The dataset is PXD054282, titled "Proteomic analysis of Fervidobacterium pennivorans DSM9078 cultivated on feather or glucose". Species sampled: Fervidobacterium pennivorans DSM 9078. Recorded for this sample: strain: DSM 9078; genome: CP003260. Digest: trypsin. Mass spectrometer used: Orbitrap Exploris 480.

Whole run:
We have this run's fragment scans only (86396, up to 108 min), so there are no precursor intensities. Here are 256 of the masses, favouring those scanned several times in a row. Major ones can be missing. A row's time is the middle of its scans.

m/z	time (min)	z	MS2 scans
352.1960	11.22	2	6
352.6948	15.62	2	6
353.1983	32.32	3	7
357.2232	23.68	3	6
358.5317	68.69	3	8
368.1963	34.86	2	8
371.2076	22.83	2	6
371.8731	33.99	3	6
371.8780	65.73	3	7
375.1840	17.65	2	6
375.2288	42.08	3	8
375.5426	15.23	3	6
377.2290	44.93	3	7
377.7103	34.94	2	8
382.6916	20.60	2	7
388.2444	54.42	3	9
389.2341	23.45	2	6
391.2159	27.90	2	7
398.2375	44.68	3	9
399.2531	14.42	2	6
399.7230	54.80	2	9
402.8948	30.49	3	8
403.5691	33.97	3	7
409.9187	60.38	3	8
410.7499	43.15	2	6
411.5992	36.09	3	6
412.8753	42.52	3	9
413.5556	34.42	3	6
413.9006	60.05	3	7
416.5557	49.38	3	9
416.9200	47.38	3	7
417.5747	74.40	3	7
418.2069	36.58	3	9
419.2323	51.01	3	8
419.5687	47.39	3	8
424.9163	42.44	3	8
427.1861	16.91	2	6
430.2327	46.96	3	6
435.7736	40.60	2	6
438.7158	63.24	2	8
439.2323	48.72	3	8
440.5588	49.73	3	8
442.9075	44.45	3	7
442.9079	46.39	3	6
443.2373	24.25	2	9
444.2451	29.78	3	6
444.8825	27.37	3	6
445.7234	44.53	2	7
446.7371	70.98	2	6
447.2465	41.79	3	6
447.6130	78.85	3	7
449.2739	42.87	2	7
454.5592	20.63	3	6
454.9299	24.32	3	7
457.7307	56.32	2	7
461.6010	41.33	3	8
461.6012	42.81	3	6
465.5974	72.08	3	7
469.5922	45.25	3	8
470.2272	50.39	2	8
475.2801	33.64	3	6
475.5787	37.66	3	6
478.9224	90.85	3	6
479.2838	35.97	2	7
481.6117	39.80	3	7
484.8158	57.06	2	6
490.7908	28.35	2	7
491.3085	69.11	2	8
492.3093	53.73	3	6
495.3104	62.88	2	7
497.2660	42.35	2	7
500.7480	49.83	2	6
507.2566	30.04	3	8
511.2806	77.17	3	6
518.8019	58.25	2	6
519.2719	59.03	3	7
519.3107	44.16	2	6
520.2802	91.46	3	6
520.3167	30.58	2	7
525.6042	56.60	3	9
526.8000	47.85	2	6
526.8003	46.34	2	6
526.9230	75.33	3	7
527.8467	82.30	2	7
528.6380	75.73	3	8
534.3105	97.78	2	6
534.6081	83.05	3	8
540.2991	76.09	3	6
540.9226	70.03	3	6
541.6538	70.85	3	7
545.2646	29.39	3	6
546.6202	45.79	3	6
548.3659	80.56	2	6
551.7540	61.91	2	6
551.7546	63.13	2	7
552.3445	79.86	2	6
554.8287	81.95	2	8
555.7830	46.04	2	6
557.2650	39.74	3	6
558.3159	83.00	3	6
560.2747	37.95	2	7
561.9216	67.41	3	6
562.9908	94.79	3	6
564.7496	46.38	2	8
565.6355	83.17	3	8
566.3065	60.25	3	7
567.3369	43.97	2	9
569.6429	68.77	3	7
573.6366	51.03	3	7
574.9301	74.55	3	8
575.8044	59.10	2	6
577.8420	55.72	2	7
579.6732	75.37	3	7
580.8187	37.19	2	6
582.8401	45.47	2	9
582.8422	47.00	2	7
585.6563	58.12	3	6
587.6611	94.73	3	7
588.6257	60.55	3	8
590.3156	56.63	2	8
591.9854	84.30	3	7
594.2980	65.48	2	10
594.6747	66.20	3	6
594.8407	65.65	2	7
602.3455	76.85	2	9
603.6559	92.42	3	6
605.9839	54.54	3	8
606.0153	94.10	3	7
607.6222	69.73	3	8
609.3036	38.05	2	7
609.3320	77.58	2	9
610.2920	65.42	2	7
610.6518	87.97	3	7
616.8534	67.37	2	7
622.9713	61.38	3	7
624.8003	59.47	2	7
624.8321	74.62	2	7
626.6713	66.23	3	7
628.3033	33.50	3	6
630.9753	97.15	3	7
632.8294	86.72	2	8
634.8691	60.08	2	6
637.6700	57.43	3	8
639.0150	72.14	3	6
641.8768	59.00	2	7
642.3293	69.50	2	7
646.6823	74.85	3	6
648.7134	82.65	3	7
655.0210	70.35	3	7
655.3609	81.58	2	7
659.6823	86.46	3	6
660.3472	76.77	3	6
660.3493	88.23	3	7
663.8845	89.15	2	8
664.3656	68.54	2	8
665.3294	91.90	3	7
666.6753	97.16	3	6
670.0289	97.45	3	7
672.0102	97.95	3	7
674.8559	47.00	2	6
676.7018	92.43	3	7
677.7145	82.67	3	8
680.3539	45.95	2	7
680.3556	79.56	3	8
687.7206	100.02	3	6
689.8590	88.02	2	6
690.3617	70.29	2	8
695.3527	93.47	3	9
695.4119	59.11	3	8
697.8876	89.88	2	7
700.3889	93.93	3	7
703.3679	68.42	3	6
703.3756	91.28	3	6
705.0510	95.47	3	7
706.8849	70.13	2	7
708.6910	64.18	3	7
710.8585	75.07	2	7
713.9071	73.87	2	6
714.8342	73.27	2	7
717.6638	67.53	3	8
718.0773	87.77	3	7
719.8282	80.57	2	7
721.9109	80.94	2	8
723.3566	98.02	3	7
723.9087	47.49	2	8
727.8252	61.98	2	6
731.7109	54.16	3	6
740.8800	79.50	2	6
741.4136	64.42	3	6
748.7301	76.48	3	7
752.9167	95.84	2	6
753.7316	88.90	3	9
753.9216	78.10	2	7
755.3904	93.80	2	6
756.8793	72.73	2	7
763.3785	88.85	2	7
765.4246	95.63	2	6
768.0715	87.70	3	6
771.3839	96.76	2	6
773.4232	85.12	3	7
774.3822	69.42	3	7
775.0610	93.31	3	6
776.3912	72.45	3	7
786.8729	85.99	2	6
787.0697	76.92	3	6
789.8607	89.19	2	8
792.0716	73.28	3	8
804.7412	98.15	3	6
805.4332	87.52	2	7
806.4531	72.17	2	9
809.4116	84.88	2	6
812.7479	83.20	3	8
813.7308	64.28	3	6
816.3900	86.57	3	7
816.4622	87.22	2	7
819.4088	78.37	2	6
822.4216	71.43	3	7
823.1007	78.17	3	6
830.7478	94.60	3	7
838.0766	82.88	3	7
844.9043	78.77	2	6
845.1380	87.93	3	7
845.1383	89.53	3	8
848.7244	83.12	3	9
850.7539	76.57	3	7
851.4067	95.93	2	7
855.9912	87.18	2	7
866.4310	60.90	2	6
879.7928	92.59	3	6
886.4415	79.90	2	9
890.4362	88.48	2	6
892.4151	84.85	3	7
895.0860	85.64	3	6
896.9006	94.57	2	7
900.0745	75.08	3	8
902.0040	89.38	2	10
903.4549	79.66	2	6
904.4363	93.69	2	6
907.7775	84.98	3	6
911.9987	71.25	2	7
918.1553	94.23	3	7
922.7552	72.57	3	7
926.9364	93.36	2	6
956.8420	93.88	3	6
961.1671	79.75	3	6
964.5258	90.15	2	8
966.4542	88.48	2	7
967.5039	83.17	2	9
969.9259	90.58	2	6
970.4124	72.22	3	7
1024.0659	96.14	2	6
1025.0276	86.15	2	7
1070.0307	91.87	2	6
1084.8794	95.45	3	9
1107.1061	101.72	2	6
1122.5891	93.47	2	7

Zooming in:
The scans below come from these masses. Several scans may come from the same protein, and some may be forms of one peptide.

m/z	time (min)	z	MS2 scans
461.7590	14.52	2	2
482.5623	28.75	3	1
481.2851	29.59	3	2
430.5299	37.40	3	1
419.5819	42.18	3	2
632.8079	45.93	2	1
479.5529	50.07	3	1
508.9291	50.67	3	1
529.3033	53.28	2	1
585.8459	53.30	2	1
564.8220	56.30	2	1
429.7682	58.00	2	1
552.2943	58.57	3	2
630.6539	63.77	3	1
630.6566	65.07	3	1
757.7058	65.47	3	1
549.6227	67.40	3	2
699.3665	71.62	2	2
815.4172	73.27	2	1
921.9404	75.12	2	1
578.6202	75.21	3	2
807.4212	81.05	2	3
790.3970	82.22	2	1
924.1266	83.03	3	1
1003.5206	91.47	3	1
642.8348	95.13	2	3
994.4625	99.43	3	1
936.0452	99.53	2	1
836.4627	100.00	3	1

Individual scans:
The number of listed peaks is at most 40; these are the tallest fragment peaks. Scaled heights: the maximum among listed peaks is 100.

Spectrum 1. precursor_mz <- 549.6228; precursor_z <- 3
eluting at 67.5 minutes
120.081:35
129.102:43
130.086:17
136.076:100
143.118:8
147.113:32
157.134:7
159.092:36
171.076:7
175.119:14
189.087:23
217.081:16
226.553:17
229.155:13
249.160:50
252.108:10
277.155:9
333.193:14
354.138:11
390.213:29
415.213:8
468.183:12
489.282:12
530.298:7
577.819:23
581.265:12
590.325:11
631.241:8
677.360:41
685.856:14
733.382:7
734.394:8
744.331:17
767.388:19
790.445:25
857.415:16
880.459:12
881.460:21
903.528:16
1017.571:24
Peak annotations: y1-H2O 129.102 | y1-NH3 130.086 | Imm-Y 136.076 | y1 147.113 | Imm-W 159.092 | internal ST-H2O 171.076 | internal ST 189.087 | internal SE 217.081 | a2 249.160 | internal HN 252.108 | b2 277.155 | y2 333.193 | internal SEH 354.138 | y3 390.213 | internal SEHN 468.183 | y4 489.282 | y10^2 577.819 | y5 590.325 | y6 677.360 | y12^2 685.856 | b6 744.331 | y13^2 767.388 | y7 790.445 | b7 857.415 | y8 903.528 | y9 1017.571
Peptide matches:
* IYSEHNLLSTVGWK (near certain, 99%)
From: ATP:glycerol 3-phosphotransferase (Ferpe_0208, H9UA16)

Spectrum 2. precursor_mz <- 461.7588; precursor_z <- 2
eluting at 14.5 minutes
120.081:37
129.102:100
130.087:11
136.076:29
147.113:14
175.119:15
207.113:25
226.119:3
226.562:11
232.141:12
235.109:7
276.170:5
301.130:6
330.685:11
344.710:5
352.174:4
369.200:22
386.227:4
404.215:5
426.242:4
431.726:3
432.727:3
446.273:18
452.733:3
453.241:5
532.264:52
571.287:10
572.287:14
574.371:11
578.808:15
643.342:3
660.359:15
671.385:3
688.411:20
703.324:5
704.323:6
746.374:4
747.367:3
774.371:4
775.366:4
Peak annotations: Imm-Y 136.076 | y1 175.119 | a2 207.113 | b2 235.109 | y6^2 344.710 | y7^2 426.242 | y4 446.273 | p-NH3^2 453.241 | y5 574.371 | y6-NH3 671.385 | y6 688.411
Peptide matches:
* AYNKGTLR (very likely, 90%)
From: ATP:glycerol 3-phosphotransferase (Ferpe_0208, H9UA16)

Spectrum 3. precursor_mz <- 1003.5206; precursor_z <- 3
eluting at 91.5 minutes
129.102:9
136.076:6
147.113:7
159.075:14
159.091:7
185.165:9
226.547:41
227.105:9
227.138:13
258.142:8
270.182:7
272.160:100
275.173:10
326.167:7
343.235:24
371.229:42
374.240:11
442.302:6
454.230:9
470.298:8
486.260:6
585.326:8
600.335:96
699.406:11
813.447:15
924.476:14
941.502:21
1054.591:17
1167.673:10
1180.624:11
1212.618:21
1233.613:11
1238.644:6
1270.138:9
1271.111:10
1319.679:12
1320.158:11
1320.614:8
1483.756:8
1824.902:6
Peak annotations: y1-H2O 129.102 | Imm-Y 136.076 | y1 147.113 | b2 159.075 | Imm-W 159.091 | internal PE 227.105 | y2-NH3 258.142 | internal GLV 270.182 | b3 272.160 | y2 275.173 | a4 343.235 | b4 371.229 | y3 374.240 | a5 442.302 | internal PEVQ 454.230 | b5 470.298 | y4-NH3 486.260 | b6 585.326 | y5 600.335 | y6 699.406 | y7 813.447 | y8-NH3 924.476 | y8 941.502 | y9 1054.591 | y10 1167.673 | y20-CH4SO^2 1180.624 | y20^2 1212.618 | b12-H2O 1233.613 | y21^2 1270.138
Peptide matches:
* TGLVVDPYFSATKM(+15.99)EWLIQNVPEVQK (near certain, 99%)
From: ATP:glycerol 3-phosphotransferase (Ferpe_0208, H9UA16)

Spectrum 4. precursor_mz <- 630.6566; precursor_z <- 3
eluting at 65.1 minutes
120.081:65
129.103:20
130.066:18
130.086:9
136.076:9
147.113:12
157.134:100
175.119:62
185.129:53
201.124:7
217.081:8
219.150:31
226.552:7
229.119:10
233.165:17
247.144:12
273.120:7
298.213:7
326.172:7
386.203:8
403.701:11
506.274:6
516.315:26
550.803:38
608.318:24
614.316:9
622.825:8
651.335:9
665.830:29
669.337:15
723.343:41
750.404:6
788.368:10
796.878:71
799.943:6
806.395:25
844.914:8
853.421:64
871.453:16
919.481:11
Peak annotations: Imm-F 120.081 | a2 157.134 | y1 175.119 | b2 185.129 | b3 298.213 | y5-NH3^2 326.172 | y9^2 550.803 | y10^2 608.318 | y5-NH3 651.335 | y11^2 665.830 | y12^2 723.343 | y6-NH3 750.404 | y13-NH3^2 788.368 | y13^2 796.878 | y14-NH3^2 844.914 | y14^2 853.421
Peptide matches:
* AILFDDDFSVVHEARR (very likely, 90%)
From: ATP:glycerol 3-phosphotransferase (Ferpe_0208, H9UA16)

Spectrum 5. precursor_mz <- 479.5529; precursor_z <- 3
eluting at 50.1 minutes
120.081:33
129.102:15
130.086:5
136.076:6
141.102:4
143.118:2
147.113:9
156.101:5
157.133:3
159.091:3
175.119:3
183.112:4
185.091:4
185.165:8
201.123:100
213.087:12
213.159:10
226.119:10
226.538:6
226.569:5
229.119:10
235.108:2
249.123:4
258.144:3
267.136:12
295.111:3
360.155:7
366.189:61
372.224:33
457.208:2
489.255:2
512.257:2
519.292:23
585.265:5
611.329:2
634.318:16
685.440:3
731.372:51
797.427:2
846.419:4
Peak annotations: Imm-F 120.081 | y1 175.119 | a2 235.108 | y4 512.257 | y5 611.329 | y7 797.427
Peptide matches:
* FDDDFSVVHEAR (likely, 65%)
From: ATP:glycerol 3-phosphotransferase (Ferpe_0208, H9UA16), if the peptide is right

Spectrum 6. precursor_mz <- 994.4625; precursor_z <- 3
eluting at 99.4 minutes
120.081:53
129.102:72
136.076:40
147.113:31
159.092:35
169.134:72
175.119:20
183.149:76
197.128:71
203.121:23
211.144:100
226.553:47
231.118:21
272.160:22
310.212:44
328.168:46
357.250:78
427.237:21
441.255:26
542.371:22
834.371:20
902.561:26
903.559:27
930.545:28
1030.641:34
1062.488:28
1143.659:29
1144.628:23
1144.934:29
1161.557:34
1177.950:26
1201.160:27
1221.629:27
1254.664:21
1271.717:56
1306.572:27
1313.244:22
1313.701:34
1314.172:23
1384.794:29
Peak annotations: Imm-W 159.092 | y1 175.119 | y6 834.371 | y8 1062.488 | y9 1161.557 | b11 1306.572
Peptide matches:
* EGWVEHNPEDIWQTVVEVLEEC(+57.02)QR (toss-up, 60%)
From: ATP:glycerol 3-phosphotransferase (Ferpe_0208, H9UA16), if the peptide is right

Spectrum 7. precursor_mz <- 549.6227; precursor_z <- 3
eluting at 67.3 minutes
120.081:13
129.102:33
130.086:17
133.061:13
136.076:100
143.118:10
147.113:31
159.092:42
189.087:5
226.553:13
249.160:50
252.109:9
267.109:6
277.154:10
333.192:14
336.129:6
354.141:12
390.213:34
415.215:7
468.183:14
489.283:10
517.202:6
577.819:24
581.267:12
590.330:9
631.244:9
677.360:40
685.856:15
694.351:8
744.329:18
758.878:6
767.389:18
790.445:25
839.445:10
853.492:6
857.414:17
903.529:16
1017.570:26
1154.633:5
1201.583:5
Same precursor as scan 1 and at about the same time. Shared peaks include that scan's y5, y6, y7, y8, y9, y10^2, y12^2 and y13^2.
Peak annotations: y1-H2O 129.102 | y1-NH3 130.086 | Imm-Y 136.076 | y1 147.113 | Imm-W 159.092 | internal ST 189.087 | a2 249.160 | internal HN 252.109 | internal EH 267.109 | b2 277.154 | y2 333.192 | internal SEH-H2O 336.129 | internal SEH 354.141 | y3 390.213 | internal SEHN 468.183 | y4 489.283 | internal YSEH 517.202 | y10^2 577.819 | y5 590.330 | y6 677.360 | y12^2 685.856 | b6 744.329 | y13-NH3^2 758.878 | y13^2 767.389 | y7 790.445 | b7 857.414 | y8 903.529 | y9 1017.570 | y10 1154.633
Peptide matches:
* IYSEHNLLSTVGWK (near certain, 99%)
From: ATP:glycerol 3-phosphotransferase (Ferpe_0208, H9UA16)

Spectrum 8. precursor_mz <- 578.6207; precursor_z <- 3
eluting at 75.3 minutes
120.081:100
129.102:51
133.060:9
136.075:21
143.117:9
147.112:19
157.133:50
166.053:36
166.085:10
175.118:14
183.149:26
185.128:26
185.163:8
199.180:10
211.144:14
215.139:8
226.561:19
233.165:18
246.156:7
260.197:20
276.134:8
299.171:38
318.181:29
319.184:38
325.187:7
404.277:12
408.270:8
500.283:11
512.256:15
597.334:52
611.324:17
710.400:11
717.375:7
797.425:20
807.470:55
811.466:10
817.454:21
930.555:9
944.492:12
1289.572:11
Peak annotations: Imm-F 120.081 | a2 157.133 | y1 175.118 | b2 185.128 | y2 246.156 | y4 512.256 | y5 611.324 | y7 797.425 | y8 944.492 | y11 1289.572
Peptide matches:
* AILFDDDFSVVHEAR (near certain, 99%)
From: ATP:glycerol 3-phosphotransferase (Ferpe_0208, H9UA16)

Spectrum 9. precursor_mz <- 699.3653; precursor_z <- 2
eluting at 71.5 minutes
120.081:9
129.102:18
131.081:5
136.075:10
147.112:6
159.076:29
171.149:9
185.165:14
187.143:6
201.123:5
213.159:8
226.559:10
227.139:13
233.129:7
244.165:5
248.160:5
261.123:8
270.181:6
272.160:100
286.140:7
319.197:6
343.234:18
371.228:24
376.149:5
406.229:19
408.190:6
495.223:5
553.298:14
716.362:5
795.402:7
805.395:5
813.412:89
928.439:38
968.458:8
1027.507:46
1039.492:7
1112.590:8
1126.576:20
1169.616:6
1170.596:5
Relative to scan 3, this peptide measures about 1610.82 Da lighter. Recurring here: that scan's b2, b3, b4 and y1.
Peak annotations: Imm-F 120.081 | y1-H2O 129.102 | a2 131.081 | Imm-Y 136.075 | y1 147.112 | b2 159.076 | internal LV-CO 185.165 | internal LV 213.159 | internal PY-CO 233.129 | a3 244.165 | y2 248.160 | internal PY 261.123 | internal GLV 270.181 | b3 272.160 | y3 319.197 | a4 343.234 | b4 371.228 | internal DPY 376.149 | y4 406.229 | internal PYF 408.190 | internal PYFS 495.223 | y5 553.298 | y6 716.362 | y7-H2O 795.402 | y7 813.412 | y8 928.439 | y9 1027.507 | y10 1126.576
Peptide matches:
* TGLVVDPYFSATK (very likely, 90%)
From: ATP:glycerol 3-phosphotransferase (Ferpe_0208, H9UA16)

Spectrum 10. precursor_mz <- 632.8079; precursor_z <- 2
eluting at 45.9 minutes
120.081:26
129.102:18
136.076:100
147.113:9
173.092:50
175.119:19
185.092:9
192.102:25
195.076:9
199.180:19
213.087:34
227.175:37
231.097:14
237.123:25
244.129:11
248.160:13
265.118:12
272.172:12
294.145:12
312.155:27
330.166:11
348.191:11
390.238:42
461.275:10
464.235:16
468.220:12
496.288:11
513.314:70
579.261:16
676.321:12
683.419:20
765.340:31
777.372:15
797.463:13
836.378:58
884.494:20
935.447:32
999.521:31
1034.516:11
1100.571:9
Peak annotations: y1-H2O 129.102 | y1 147.113 | b2-H2O 213.087 | b2 231.097 | y2 248.160 | b3-H2O 312.155 | b3 330.166 | y4 464.235 | y5 579.261 | y6 765.340 | y7 836.378 | y8 935.447 | y9 1034.516
Peptide matches:
* ETVVAWDSETK (near certain, 99%)
From: ATP:glycerol 3-phosphotransferase (Ferpe_0208, H9UA16)
Probable second peptide in the scan: YTDSNGIPQLR (2+, m/z 632.32): y1 175.119 | b2 265.118 | y4 513.314 | y6 683.419 | y7 797.463 | y8 884.494 | y9 999.521 | y10 1100.571

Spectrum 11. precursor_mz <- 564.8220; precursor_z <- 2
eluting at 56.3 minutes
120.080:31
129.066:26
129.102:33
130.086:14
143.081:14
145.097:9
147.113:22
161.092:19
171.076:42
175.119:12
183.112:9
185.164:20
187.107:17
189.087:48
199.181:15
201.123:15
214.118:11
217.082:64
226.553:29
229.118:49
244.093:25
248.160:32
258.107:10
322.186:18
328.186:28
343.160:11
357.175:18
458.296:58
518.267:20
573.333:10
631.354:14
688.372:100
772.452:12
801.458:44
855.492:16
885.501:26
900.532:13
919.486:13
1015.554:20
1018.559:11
Peak annotations: y1 175.119 | a2 201.123 | b2 229.118 | b3 328.186 | y4 518.267 | y5 631.354 | y6 688.372 | y7 801.458 | y8 900.532 | y9 1015.554
Peptide matches:
* IDVIGITNQR (near certain, 99%)
From: ATP:glycerol 3-phosphotransferase (Ferpe_0208, H9UA16)
Probable second peptide in the scan: TDVNELVM(+15.99)AKDPLTK (3+, m/z 563.96): y1 147.113 | b2 217.082 | y2 248.160 | y4 458.296 | y7 772.452 | y8 919.486 | y9 1018.559

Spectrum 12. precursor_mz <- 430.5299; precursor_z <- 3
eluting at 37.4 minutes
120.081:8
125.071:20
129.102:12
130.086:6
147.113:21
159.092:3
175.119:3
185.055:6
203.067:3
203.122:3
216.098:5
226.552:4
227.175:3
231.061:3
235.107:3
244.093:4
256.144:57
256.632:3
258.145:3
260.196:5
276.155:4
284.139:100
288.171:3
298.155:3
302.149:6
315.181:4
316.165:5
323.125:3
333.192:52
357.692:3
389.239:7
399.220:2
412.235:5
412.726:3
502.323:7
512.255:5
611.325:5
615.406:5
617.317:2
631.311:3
Against scan 8, this peptide measures about 444.27 Da lighter. Shared peaks include that scan's y1, y4 and y5.
Peak annotations: Imm-F 120.081 | y1 175.119 | a2 203.067 | b2 231.061 | y4^2 256.632 | y7^2 399.220 | y4 512.255 | y5 611.325
Peptide matches:
* DDDFSVVHEAR (likely, 70%)
From: ATP:glycerol 3-phosphotransferase (Ferpe_0208, H9UA16), if the peptide is right

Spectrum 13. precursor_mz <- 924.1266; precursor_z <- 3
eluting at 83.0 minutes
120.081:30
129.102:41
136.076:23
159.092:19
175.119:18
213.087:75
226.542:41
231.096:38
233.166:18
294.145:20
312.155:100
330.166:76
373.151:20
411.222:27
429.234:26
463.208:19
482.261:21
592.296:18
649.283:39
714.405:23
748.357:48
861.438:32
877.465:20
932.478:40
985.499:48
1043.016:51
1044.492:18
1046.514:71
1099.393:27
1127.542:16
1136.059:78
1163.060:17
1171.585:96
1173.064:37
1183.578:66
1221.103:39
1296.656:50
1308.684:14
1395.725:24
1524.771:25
Peak annotations: Imm-W 159.092 | y1 175.119 | b2-H2O 213.087 | b2 231.096 | b3-H2O 312.155 | b3 330.166 | internal AWD 373.151 | b4-H2O 411.222 | b4 429.234 | y3 463.208 | b5-H2O 482.261 | y9^2 592.296 | y4 649.283 | y5 748.357 | y6 861.438 | y14^2 877.465 | y7 932.478 | y16^2 985.499 | y17^2 1043.016 | y8 1046.514 | y18-NH3^2 1127.542 | y18^2 1136.059 | y19-NH3^2 1163.060 | y19^2 1171.585 | y9 1183.578 | y20^2 1221.103 | y10 1296.656 | y11 1395.725 | y12 1524.771
Peptide matches:
* ETVVAWDSETKEVLHNAIVWQC(+57.02)R (near certain, 99%)
From: ATP:glycerol 3-phosphotransferase (Ferpe_0208, H9UA16)

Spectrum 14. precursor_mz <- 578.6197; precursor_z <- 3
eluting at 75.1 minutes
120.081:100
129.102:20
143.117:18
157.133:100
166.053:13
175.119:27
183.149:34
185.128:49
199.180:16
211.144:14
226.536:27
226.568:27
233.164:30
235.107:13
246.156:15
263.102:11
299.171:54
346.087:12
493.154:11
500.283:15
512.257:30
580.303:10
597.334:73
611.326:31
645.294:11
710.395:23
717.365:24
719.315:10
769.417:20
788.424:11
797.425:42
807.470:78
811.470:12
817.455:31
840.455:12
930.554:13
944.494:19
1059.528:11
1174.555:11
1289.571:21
The same precursor as scan 8 and at about the same time. Recurring here: that scan's b2, y1, y2, y4, y5, y7, y8 and y11.
Peak annotations: Imm-F 120.081 | a2 157.133 | y1 175.119 | b2 185.128 | internal FS 235.107 | y2 246.156 | internal FD 263.102 | internal DDD 346.087 | internal FDDD 493.154 | y4 512.257 | y5 611.326 | y11^2 645.294 | y6 710.395 | y7 797.425 | y8 944.494 | y9 1059.528 | y10 1174.555 | y11 1289.571
Peptide matches:
* AILFDDDFSVVHEAR (near certain, 99%)
From: ATP:glycerol 3-phosphotransferase (Ferpe_0208, H9UA16)

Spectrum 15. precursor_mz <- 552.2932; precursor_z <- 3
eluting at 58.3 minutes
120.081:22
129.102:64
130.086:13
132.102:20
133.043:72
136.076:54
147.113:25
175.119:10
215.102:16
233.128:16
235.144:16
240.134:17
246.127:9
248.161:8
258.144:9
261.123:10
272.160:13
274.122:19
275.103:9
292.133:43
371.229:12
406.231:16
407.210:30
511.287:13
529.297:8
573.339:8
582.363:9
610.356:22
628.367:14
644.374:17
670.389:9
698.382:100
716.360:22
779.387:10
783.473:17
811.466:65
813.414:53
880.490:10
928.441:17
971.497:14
Against scan 9, the neutral mass is about 257.14 Da heavier. Recurring here: that scan's y1, y2, y4, y6, y7 and y8. Shifted by that mass: scan 9's b3 to 529.297 (b5 here), b4 to 628.367 (b6 here).
Peak annotations: Imm-F 120.081 | y1-H2O 129.102 | y1-NH3 130.086 | Imm-Y 136.076 | y1 147.113 | b2-H2O 240.134 | y2 248.161 | b2 258.144 | internal TGL 272.160 | internal TGLV 371.229 | y4 406.231 | y7^2 407.210 | b5-H2O 511.287 | b5 529.297 | b6-H2O 610.356 | b6 628.367 | y6 716.360 | y7 813.414 | y8 928.441
Peptide matches:
* EKTGLVVDPYFSATK (near certain, 99%)
From: ATP:glycerol 3-phosphotransferase (Ferpe_0208, H9UA16)

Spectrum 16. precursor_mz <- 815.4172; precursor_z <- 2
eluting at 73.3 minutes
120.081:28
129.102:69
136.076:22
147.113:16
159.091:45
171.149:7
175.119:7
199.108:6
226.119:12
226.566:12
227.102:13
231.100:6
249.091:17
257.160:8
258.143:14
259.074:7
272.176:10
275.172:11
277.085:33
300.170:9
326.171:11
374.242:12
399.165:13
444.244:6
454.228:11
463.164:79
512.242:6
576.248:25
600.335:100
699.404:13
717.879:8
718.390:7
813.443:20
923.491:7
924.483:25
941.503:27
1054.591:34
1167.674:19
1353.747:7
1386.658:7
Against scan 3, this peptide measures about 1378.72 Da lighter. Shared peaks include scan 3's y2, y3, y5, y6, y7, y8, y9 and y10.
Peak annotations: y1-H2O 129.102 | y1 147.113 | Imm-W 159.091 | internal PE-CO 199.108 | internal PE 227.102 | a2 249.091 | y2-H2O 257.160 | y2-NH3 258.143 | b2-H2O 259.074 | internal WL-CO 272.176 | y2 275.172 | b2 277.085 | internal WL 300.170 | internal VPE 326.171 | y3 374.242 | b3-CH4SO 399.165 | internal PEVQ 454.228 | b3 463.164 | b4 576.248 | y5 600.335 | y6 699.404 | y7 813.443 | y8-H2O 923.491 | y8-NH3 924.483 | y8 941.503 | y9 1054.591 | y10 1167.674 | y11 1353.747
Peptide matches:
* M(+15.99)EWLIQNVPEVQK (near certain, 99%)
From: ATP:glycerol 3-phosphotransferase (Ferpe_0208, H9UA16)

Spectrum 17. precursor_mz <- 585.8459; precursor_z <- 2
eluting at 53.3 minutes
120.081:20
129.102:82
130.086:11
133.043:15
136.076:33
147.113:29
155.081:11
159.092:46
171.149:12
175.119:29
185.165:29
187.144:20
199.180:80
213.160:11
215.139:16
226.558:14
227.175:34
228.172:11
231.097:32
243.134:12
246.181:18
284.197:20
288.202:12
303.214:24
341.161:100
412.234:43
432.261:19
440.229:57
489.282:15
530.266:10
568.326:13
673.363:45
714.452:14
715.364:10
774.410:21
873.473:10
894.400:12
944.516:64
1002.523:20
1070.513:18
Peak annotations: y1 175.119 | a2 199.180 | b2 227.175 | b3 284.197 | y2 303.214 | y6 673.363 | y7 774.410 | y9 944.516
Peptide matches:
* IIGLTPGTDKR (near certain, 99%)
From: ATP:glycerol 3-phosphotransferase (Ferpe_0208, H9UA16)

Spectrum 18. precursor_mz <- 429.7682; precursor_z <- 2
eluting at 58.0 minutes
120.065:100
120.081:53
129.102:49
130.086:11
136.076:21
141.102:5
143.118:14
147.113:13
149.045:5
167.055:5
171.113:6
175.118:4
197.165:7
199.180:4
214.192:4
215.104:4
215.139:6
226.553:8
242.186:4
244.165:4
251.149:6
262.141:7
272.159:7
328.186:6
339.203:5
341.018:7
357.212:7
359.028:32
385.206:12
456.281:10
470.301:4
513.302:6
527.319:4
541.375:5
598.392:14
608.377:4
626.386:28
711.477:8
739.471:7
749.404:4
Peak annotations: y1 120.065 | a2 214.192 | y2-H2O 215.139 | b2 242.186 | y3-H2O 272.159 | internal IDV 328.186 | b3-H2O 339.203 | b3 357.212 | internal DVIG 385.206 | b4 456.281 | a6 598.392 | b6-H2O 608.377 | b6 626.386 | a7 711.477 | b7 739.471
Peptide matches:
* KIDVIGIT (near certain, 98%)
From: ATP:glycerol 3-phosphotransferase (Ferpe_0208, H9UA16)

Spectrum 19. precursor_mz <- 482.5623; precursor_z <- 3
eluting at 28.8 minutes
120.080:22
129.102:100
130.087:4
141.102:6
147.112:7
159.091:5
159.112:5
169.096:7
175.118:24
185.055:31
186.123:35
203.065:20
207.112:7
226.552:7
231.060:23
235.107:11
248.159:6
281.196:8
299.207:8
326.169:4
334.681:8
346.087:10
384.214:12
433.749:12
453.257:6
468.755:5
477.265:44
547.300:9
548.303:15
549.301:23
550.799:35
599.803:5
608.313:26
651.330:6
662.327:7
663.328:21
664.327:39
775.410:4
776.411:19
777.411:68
Relative to scan 4, the neutral mass is about 444.28 Da lighter. Shared peaks include that scan's y1, y9^2 and y10^2.
Peak annotations: Imm-F 120.080 | y1 175.118 | a2 203.065 | b2 231.060 | y5-NH3^2 326.169 | y5^2 334.681 | b3 346.087 | y6^2 384.214 | y7^2 433.749 | y8-NH3^2 468.755 | y8^2 477.265 | y9^2 550.799 | y10-NH3^2 599.803 | y10^2 608.313 | y5-NH3 651.330
Peptide matches:
* DDDFSVVHEARR (near certain, 99%)
From: ATP:glycerol 3-phosphotransferase (Ferpe_0208, H9UA16)

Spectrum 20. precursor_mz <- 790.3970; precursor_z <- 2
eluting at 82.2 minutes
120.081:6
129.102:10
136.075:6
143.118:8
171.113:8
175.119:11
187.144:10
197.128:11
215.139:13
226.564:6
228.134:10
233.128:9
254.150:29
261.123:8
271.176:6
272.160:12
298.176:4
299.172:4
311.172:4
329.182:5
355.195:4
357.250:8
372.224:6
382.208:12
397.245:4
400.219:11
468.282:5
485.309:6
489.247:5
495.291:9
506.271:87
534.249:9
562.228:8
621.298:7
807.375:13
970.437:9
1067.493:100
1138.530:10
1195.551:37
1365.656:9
Peak annotations: Imm-Y 136.075 | internal GL-CO 143.118 | internal GL 171.113 | y1 175.119 | a2 187.144 | b2-H2O 197.128 | b2 215.139 | internal GLG 228.134 | internal PY-CO 233.128 | b3-H2O 254.150 | internal PY 261.123 | b3 272.160 | internal GLGA 299.172 | internal TGLG 329.182 | y4-NH3 489.247 | b6-H2O 495.291 | y4 506.271 | y8^2 534.249 | internal PYWD 562.228 | y5 621.298 | y6 807.375 | y7 970.437 | y8 1067.493 | y9 1138.530 | y10 1195.551 | y12 1365.656
Peptide matches:
* LTGLGAPYWDPYAR (near certain, 99%)
From: ATP:glycerol 3-phosphotransferase (Ferpe_0208, H9UA16)

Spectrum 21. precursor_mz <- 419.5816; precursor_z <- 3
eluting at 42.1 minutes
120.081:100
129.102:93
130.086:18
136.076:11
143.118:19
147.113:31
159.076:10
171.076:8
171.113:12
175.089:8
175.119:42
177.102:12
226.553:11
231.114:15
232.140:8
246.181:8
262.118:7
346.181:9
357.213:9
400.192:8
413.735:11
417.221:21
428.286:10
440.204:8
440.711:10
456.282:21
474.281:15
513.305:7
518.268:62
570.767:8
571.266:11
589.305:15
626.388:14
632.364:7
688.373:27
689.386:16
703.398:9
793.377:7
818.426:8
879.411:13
Relative to scan 11, this peptide measures about 128.09 Da heavier. The peaks in common include scan 11's y1, y4 and y6. Shifted by that mass: that scan's b2 to 357.213 (b3 here), b3 to 456.282 (b4 here).
Peak annotations: y1 175.119 | b3 357.213 | y3-NH3 400.192 | y3 417.221 | a4 428.286 | b4 456.282 | y4 518.268 | b6 626.388 | y6 688.373
Peptide matches:
* KIDVIGITNQR (near certain, 99%)
From: ATP:glycerol 3-phosphotransferase (Ferpe_0208, H9UA16)

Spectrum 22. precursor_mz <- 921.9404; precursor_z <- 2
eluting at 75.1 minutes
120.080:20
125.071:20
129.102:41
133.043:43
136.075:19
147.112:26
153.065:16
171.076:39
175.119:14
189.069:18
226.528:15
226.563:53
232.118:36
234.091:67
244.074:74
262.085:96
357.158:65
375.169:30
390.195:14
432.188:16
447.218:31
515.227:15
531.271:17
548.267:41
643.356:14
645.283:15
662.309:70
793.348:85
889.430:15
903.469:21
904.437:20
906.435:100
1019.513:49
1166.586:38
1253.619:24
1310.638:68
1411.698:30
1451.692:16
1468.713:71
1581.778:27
Peak annotations: Imm-F 120.080 | y1-H2O 129.102 | a1 133.043 | y1 147.112 | a2 234.091 | b2-H2O 244.074 | b2 262.085 | b3-H2O 357.158 | b3 375.169 | y3 390.195 | b4 432.188 | y4 447.218 | b5-H2O 515.227 | y5 548.267 | y6-NH3 645.283 | y6 662.309 | y7 793.348 | y8 906.435 | y9 1019.513 | y10 1166.586 | y11 1253.619 | y12 1310.638 | y13 1411.698 | y14-NH3 1451.692 | y14 1468.713 | y15 1581.778
Peptide matches:
* C(+57.02)TLGTGSFILMNTGNEK (near certain, 99%)
From: ATP:glycerol 3-phosphotransferase (Ferpe_0208, H9UA16)

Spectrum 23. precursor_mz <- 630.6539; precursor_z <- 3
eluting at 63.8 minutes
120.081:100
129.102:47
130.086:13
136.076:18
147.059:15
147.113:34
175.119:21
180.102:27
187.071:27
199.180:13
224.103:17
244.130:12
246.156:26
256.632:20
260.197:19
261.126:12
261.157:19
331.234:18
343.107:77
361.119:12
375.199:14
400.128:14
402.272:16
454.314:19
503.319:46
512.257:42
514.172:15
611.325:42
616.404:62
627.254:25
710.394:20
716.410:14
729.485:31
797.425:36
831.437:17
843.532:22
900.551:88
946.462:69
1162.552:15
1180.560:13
Against scan 8, this peptide measures about 156.10 Da heavier. Recurring here: scan 8's y1, y2, y4, y5 and y7.
Peak annotations: Imm-F 120.081 | y1 175.119 | y2 246.156 | y4^2 256.632 | y3 375.199 | b4 454.314 | y4 512.257 | y5 611.325 | y6 710.394 | b6 716.410 | y7 797.425 | b7 831.437 | b8 946.462 | b10-H2O 1162.552 | b10 1180.560
Peptide matches:
* RAILFDDDFSVVHEAR (near certain, 99%)
From: ATP:glycerol 3-phosphotransferase (Ferpe_0208, H9UA16)

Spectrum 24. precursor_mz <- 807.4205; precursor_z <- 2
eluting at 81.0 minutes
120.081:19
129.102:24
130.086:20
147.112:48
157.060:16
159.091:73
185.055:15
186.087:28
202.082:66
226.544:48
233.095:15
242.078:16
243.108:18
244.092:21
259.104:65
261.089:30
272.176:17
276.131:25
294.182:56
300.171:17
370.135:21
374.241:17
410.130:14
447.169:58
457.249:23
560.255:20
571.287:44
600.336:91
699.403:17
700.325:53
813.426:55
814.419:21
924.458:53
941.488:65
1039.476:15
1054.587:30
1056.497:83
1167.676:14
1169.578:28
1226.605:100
Compared with scan 16, this peptide measures about 15.99 Da lighter. Shared peaks include scan 16's y1, y3, y5, y6, y8, y9 and y10. Moved by the same mass: scan 16's b2 to 261.089, b3 to 447.169, b4 to 560.255.
Peak annotations: y1-H2O 129.102 | y1-NH3 130.086 | y1 147.112 | Imm-W 159.091 | a2 233.095 | b2 261.089 | y3 374.241 | b3 447.169 | b4 560.255 | y5 600.336 | y6 699.403 | y8 941.488 | y9 1054.587 | y10 1167.676
Peptide matches:
* MEWLIQNVPEVQK (near certain, 99%)
From: ATP:glycerol 3-phosphotransferase (Ferpe_0208, H9UA16)
Probable second peptide in the scan: SNGQGLDQLENYFK (2+, m/z 806.88): b2 202.082 | b3 259.104 | y2 294.182 | y4 571.287 | y5 700.325 | y8 1056.497 | y9 1169.578 | y10 1226.605

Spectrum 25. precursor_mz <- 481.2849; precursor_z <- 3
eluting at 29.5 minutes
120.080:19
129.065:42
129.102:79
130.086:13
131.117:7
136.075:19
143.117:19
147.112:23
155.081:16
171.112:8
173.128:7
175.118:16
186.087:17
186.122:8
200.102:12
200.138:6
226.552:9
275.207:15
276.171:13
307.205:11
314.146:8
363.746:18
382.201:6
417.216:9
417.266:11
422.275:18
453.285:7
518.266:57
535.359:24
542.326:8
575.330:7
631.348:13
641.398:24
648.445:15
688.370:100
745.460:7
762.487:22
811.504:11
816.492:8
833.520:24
Compared with scan 21, the neutral mass is about 185.11 Da heavier. The peaks in common include that scan's y1, y3, y4 and y6. Moved by the same mass: scan 21's b3 to 542.326 (b5 here), b4 to 641.398 (b6 here), b6 to 811.504 (b8 here).
Peak annotations: y1 175.118 | b2 186.122 | y3 417.216 | y4 518.266 | b5 542.326 | y5 631.348 | b6 641.398 | y6 688.370 | b8 811.504
Peptide matches:
* GKKIDVIGITNQR (very likely, 90%)
From: ATP:glycerol 3-phosphotransferase (Ferpe_0208, H9UA16)

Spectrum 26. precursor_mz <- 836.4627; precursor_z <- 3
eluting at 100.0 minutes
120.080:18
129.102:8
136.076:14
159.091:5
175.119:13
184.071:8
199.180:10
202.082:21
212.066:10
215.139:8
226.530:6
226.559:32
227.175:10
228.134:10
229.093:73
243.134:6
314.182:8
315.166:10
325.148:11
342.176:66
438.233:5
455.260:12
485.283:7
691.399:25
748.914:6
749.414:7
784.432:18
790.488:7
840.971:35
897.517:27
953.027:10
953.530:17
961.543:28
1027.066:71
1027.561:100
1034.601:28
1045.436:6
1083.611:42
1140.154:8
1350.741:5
Peak annotations: y1 175.119 | internal LI-CO 199.180 | b2-NH3 212.066 | internal LI 227.175 | internal NL 228.134 | b2 229.093 | a3 314.182 | internal VNT 315.166 | b3-NH3 325.148 | b3 342.176 | b4-NH3 438.233 | b4 455.260 | y4 485.283 | y12^2 691.399 | y13^2 748.914 | y13^2 13C 749.414 | y14^2 784.432 | y15^2 840.971 | y16^2 897.517 | y17-NH3^2 953.027 | y17-NH3^2 13C 953.530 | y17^2 961.543 | y18^2 1027.066 | y18^2 13C 1027.561 | y19^2 1083.611 | y20^2 1140.154
Peptide matches:
* NNLIMQILADVVNTVVERPVNR (near certain, 99%)
From: ATP:glycerol 3-phosphotransferase (Ferpe_0208, H9UA16)

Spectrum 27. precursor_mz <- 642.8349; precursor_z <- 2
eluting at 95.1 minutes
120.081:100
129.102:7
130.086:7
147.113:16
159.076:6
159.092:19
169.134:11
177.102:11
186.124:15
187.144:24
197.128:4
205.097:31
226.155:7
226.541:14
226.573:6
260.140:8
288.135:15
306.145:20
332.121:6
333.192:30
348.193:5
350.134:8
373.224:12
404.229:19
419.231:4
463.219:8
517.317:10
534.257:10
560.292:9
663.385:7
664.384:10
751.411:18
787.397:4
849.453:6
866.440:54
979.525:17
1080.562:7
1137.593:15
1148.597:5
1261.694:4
Peak annotations: Imm-F 120.081 | y1-H2O 129.102 | y1-NH3 130.086 | y1 147.113 | internal GT 159.076 | Imm-W 159.092 | a2 177.102 | b2 205.097 | b3-H2O 288.135 | b3 306.145 | internal DSF-H2O 332.121 | y2 333.192 | internal SFL 348.193 | internal DSF 350.134 | y3 404.229 | b4 419.231 | internal IDSF 463.219 | y4 517.317 | b5 534.257 | y10-H2O^2 560.292 | y5 664.384 | y6 751.411 | y7 866.440 | y8 979.525 | y10 1137.593
Peptide matches:
* FGTIDSFLAWK (near certain, 99%)
From: ATP:glycerol 3-phosphotransferase (Ferpe_0208, H9UA16)

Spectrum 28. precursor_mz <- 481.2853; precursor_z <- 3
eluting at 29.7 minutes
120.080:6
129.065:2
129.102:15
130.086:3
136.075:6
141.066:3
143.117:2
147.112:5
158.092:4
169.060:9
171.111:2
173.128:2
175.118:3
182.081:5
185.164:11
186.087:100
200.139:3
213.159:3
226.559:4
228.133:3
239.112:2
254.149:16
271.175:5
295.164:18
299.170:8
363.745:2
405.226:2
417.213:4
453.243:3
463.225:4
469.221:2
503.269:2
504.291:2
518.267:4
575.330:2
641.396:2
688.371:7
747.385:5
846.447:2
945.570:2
Same precursor as scan 25 and at about the same time. Recurring here: that scan's b6, y1, y4 and y6.
Peak annotations: y1-NH3 158.092 | y1 175.118 | y4 518.267 | b6 641.396 | y6 688.371
Peptide matches:
* GKKIDVIGITNQR (very likely, 90%)
From: ATP:glycerol 3-phosphotransferase (Ferpe_0208, H9UA16)

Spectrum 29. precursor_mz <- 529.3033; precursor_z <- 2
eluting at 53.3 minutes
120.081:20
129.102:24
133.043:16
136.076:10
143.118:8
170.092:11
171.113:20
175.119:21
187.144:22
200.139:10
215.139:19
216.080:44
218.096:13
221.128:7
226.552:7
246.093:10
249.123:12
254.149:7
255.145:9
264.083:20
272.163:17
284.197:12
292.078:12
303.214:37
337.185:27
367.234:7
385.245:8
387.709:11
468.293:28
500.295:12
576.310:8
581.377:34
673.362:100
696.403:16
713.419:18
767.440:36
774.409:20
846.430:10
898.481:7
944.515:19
Relative to scan 17, the neutral mass is about 113.09 Da lighter. The peaks in common include that scan's y1, y2, y6, y7 and y9. Shifted by that mass: scan 17's b3 to 171.113 (b2 here).
Peak annotations: a2 143.118 | b2 171.113 | y1 175.119 | internal GLT-H2O 254.149 | internal GLT 272.163 | b3 284.197 | y2 303.214 | y6^2 337.185 | b4-H2O 367.234 | b4 385.245 | y7^2 387.709 | y5 576.310 | y6 673.362 | y7 774.409 | y9 944.515
Peptide matches:
* IGLTPGTDKR (near certain, 99%)
From: ATP:glycerol 3-phosphotransferase (Ferpe_0208, H9UA16)

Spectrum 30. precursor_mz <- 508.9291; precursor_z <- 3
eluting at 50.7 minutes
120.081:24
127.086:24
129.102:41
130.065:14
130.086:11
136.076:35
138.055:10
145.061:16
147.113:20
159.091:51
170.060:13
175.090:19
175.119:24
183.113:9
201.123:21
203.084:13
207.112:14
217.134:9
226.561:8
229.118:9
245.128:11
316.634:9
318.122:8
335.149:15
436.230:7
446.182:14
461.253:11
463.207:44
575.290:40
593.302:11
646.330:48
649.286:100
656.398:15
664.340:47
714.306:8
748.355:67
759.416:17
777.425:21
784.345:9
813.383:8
Against scan 13, the neutral mass is about 1245.59 Da lighter. Recurring here: scan 13's y1, y3, y4 and y5.
Peak annotations: Imm-W 159.091 | y1 175.119 | a2 201.123 | b2 229.118 | y4-NH3^2 316.634 | y2-NH3 318.122 | y2 335.149 | internal LHNA 436.230 | y3-NH3 446.182 | b4-H2O 461.253 | y3 463.207 | b5-H2O 575.290 | b5 593.302 | b6-H2O 646.330 | y4 649.286 | b6 664.340 | y5 748.355 | b7-H2O 759.416 | b7 777.425
Peptide matches:
* EVLHNAIVWQC(+57.02)R (near certain, 99%)
From: ATP:glycerol 3-phosphotransferase (Ferpe_0208, H9UA16)

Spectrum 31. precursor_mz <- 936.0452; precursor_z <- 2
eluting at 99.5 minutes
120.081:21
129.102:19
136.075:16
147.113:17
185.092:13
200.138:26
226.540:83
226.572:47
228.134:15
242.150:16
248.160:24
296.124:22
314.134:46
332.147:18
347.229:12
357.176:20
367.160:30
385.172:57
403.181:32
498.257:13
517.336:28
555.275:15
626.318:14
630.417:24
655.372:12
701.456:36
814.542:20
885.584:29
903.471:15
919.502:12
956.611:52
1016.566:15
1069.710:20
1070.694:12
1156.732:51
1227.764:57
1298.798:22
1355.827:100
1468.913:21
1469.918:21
Peak annotations: y1-H2O 129.102 | y1 147.113 | internal ALG 242.150 | y2 248.160 | b3-H2O 314.134 | b3 332.147 | y3 347.229 | b4-H2O 385.172 | b4 403.181 | b5-H2O 498.257 | y5 517.336 | b6-H2O 555.275 | b7-H2O 626.318 | y6 630.417 | y7 701.456 | y8 814.542 | y9 885.584 | y10 956.611 | y11 1069.710 | y12 1156.732 | y13 1227.764 | y14 1298.798 | y15 1355.827 | y16 1468.913 | y16 13C 1469.918
Peptide matches:
* ETTALGAASLAAIALGLVTK (near certain, 99%)
From: ATP:glycerol 3-phosphotransferase (Ferpe_0208, H9UA16)

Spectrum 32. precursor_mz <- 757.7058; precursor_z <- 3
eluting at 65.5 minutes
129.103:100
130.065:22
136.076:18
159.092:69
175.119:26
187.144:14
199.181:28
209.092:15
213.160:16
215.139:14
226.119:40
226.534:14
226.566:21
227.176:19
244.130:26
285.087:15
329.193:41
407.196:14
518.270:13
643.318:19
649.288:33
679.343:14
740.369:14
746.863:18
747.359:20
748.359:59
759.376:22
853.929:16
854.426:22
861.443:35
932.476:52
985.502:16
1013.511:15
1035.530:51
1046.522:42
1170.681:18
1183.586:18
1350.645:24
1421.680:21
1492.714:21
Against scan 13, this peptide measures about 499.26 Da lighter. Shared peaks include scan 13's y1, y4, y5, y6, y7, y8, y9 and y16^2.
Peak annotations: Imm-W 159.092 | y1 175.119 | y4 649.288 | y5 748.359 | y6 861.443 | y7 932.476 | y16^2 985.502 | y8 1046.522 | y9 1183.586
Peptide matches:
* WDSETKEVLHNAIVWQC(+57.02)R (very likely, 90%)
From: ATP:glycerol 3-phosphotransferase (Ferpe_0208, H9UA16)

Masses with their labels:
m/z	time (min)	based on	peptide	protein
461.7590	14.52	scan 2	AYNKGTLR	ATP:glycerol 3-phosphotransferase (H9UA16)
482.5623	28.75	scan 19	DDDFSVVHEARR	ATP:glycerol 3-phosphotransferase (H9UA16)
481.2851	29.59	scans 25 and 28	GKKIDVIGITNQR	ATP:glycerol 3-phosphotransferase (H9UA16)
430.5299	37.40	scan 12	DDDFSVVHEAR (uncertain)	ATP:glycerol 3-phosphotransferase (H9UA16), if the peptide is right
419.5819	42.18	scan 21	KIDVIGITNQR	ATP:glycerol 3-phosphotransferase (H9UA16)
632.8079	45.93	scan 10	ETVVAWDSETK	ATP:glycerol 3-phosphotransferase (H9UA16)
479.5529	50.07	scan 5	FDDDFSVVHEAR (uncertain)	ATP:glycerol 3-phosphotransferase (H9UA16), if the peptide is right
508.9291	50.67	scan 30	EVLHNAIVWQC(+57.02)R	ATP:glycerol 3-phosphotransferase (H9UA16)
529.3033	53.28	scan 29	IGLTPGTDKR	ATP:glycerol 3-phosphotransferase (H9UA16)
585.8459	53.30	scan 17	IIGLTPGTDKR	ATP:glycerol 3-phosphotransferase (H9UA16)
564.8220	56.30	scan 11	IDVIGITNQR	ATP:glycerol 3-phosphotransferase (H9UA16)
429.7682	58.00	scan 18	KIDVIGIT	ATP:glycerol 3-phosphotransferase (H9UA16)
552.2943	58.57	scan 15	EKTGLVVDPYFSATK	ATP:glycerol 3-phosphotransferase (H9UA16)
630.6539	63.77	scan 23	RAILFDDDFSVVHEAR	ATP:glycerol 3-phosphotransferase (H9UA16)
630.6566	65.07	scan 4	AILFDDDFSVVHEARR	ATP:glycerol 3-phosphotransferase (H9UA16)
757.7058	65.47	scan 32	WDSETKEVLHNAIVWQC(+57.02)R	ATP:glycerol 3-phosphotransferase (H9UA16)
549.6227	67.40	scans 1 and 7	IYSEHNLLSTVGWK	ATP:glycerol 3-phosphotransferase (H9UA16)
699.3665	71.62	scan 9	TGLVVDPYFSATK	ATP:glycerol 3-phosphotransferase (H9UA16)
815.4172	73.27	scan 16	M(+15.99)EWLIQNVPEVQK	ATP:glycerol 3-phosphotransferase (H9UA16)
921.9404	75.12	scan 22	C(+57.02)TLGTGSFILMNTGNEK	ATP:glycerol 3-phosphotransferase (H9UA16)
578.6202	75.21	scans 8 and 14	AILFDDDFSVVHEAR	ATP:glycerol 3-phosphotransferase (H9UA16)
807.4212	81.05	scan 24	MEWLIQNVPEVQK	ATP:glycerol 3-phosphotransferase (H9UA16)
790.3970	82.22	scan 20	LTGLGAPYWDPYAR	ATP:glycerol 3-phosphotransferase (H9UA16)
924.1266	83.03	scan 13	ETVVAWDSETKEVLHNAIVWQC(+57.02)R	ATP:glycerol 3-phosphotransferase (H9UA16)
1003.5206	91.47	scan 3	TGLVVDPYFSATKM(+15.99)EWLIQNVPEVQK	ATP:glycerol 3-phosphotransferase (H9UA16)
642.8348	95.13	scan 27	FGTIDSFLAWK	ATP:glycerol 3-phosphotransferase (H9UA16)
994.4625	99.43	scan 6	EGWVEHNPEDIWQTVVEVLEEC(+57.02)QR (uncertain)	ATP:glycerol 3-phosphotransferase (H9UA16), if the peptide is right
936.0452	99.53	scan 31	ETTALGAASLAAIALGLVTK	ATP:glycerol 3-phosphotransferase (H9UA16)
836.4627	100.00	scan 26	NNLIMQILADVVNTVVERPVNR	ATP:glycerol 3-phosphotransferase (H9UA16)

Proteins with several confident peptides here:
- Scans 1, 2, 3, 4, 7, 8, 9, 10, 11, 13, 14, 15, 16, 17, 18, 19, 20, 21, 22, 23, 24, 25, 26, 27, 28, 29, 30, 31 and 32: 25 peptides of ATP:glycerol 3-phosphotransferase (Ferpe_0208, H9UA16). These scans cover residues 13-29, 67-102, 121-167, 250-280, 335-348, 351-361 and 402-443 of its 481 residues. Scans 5, 6 and 12 may belong here too.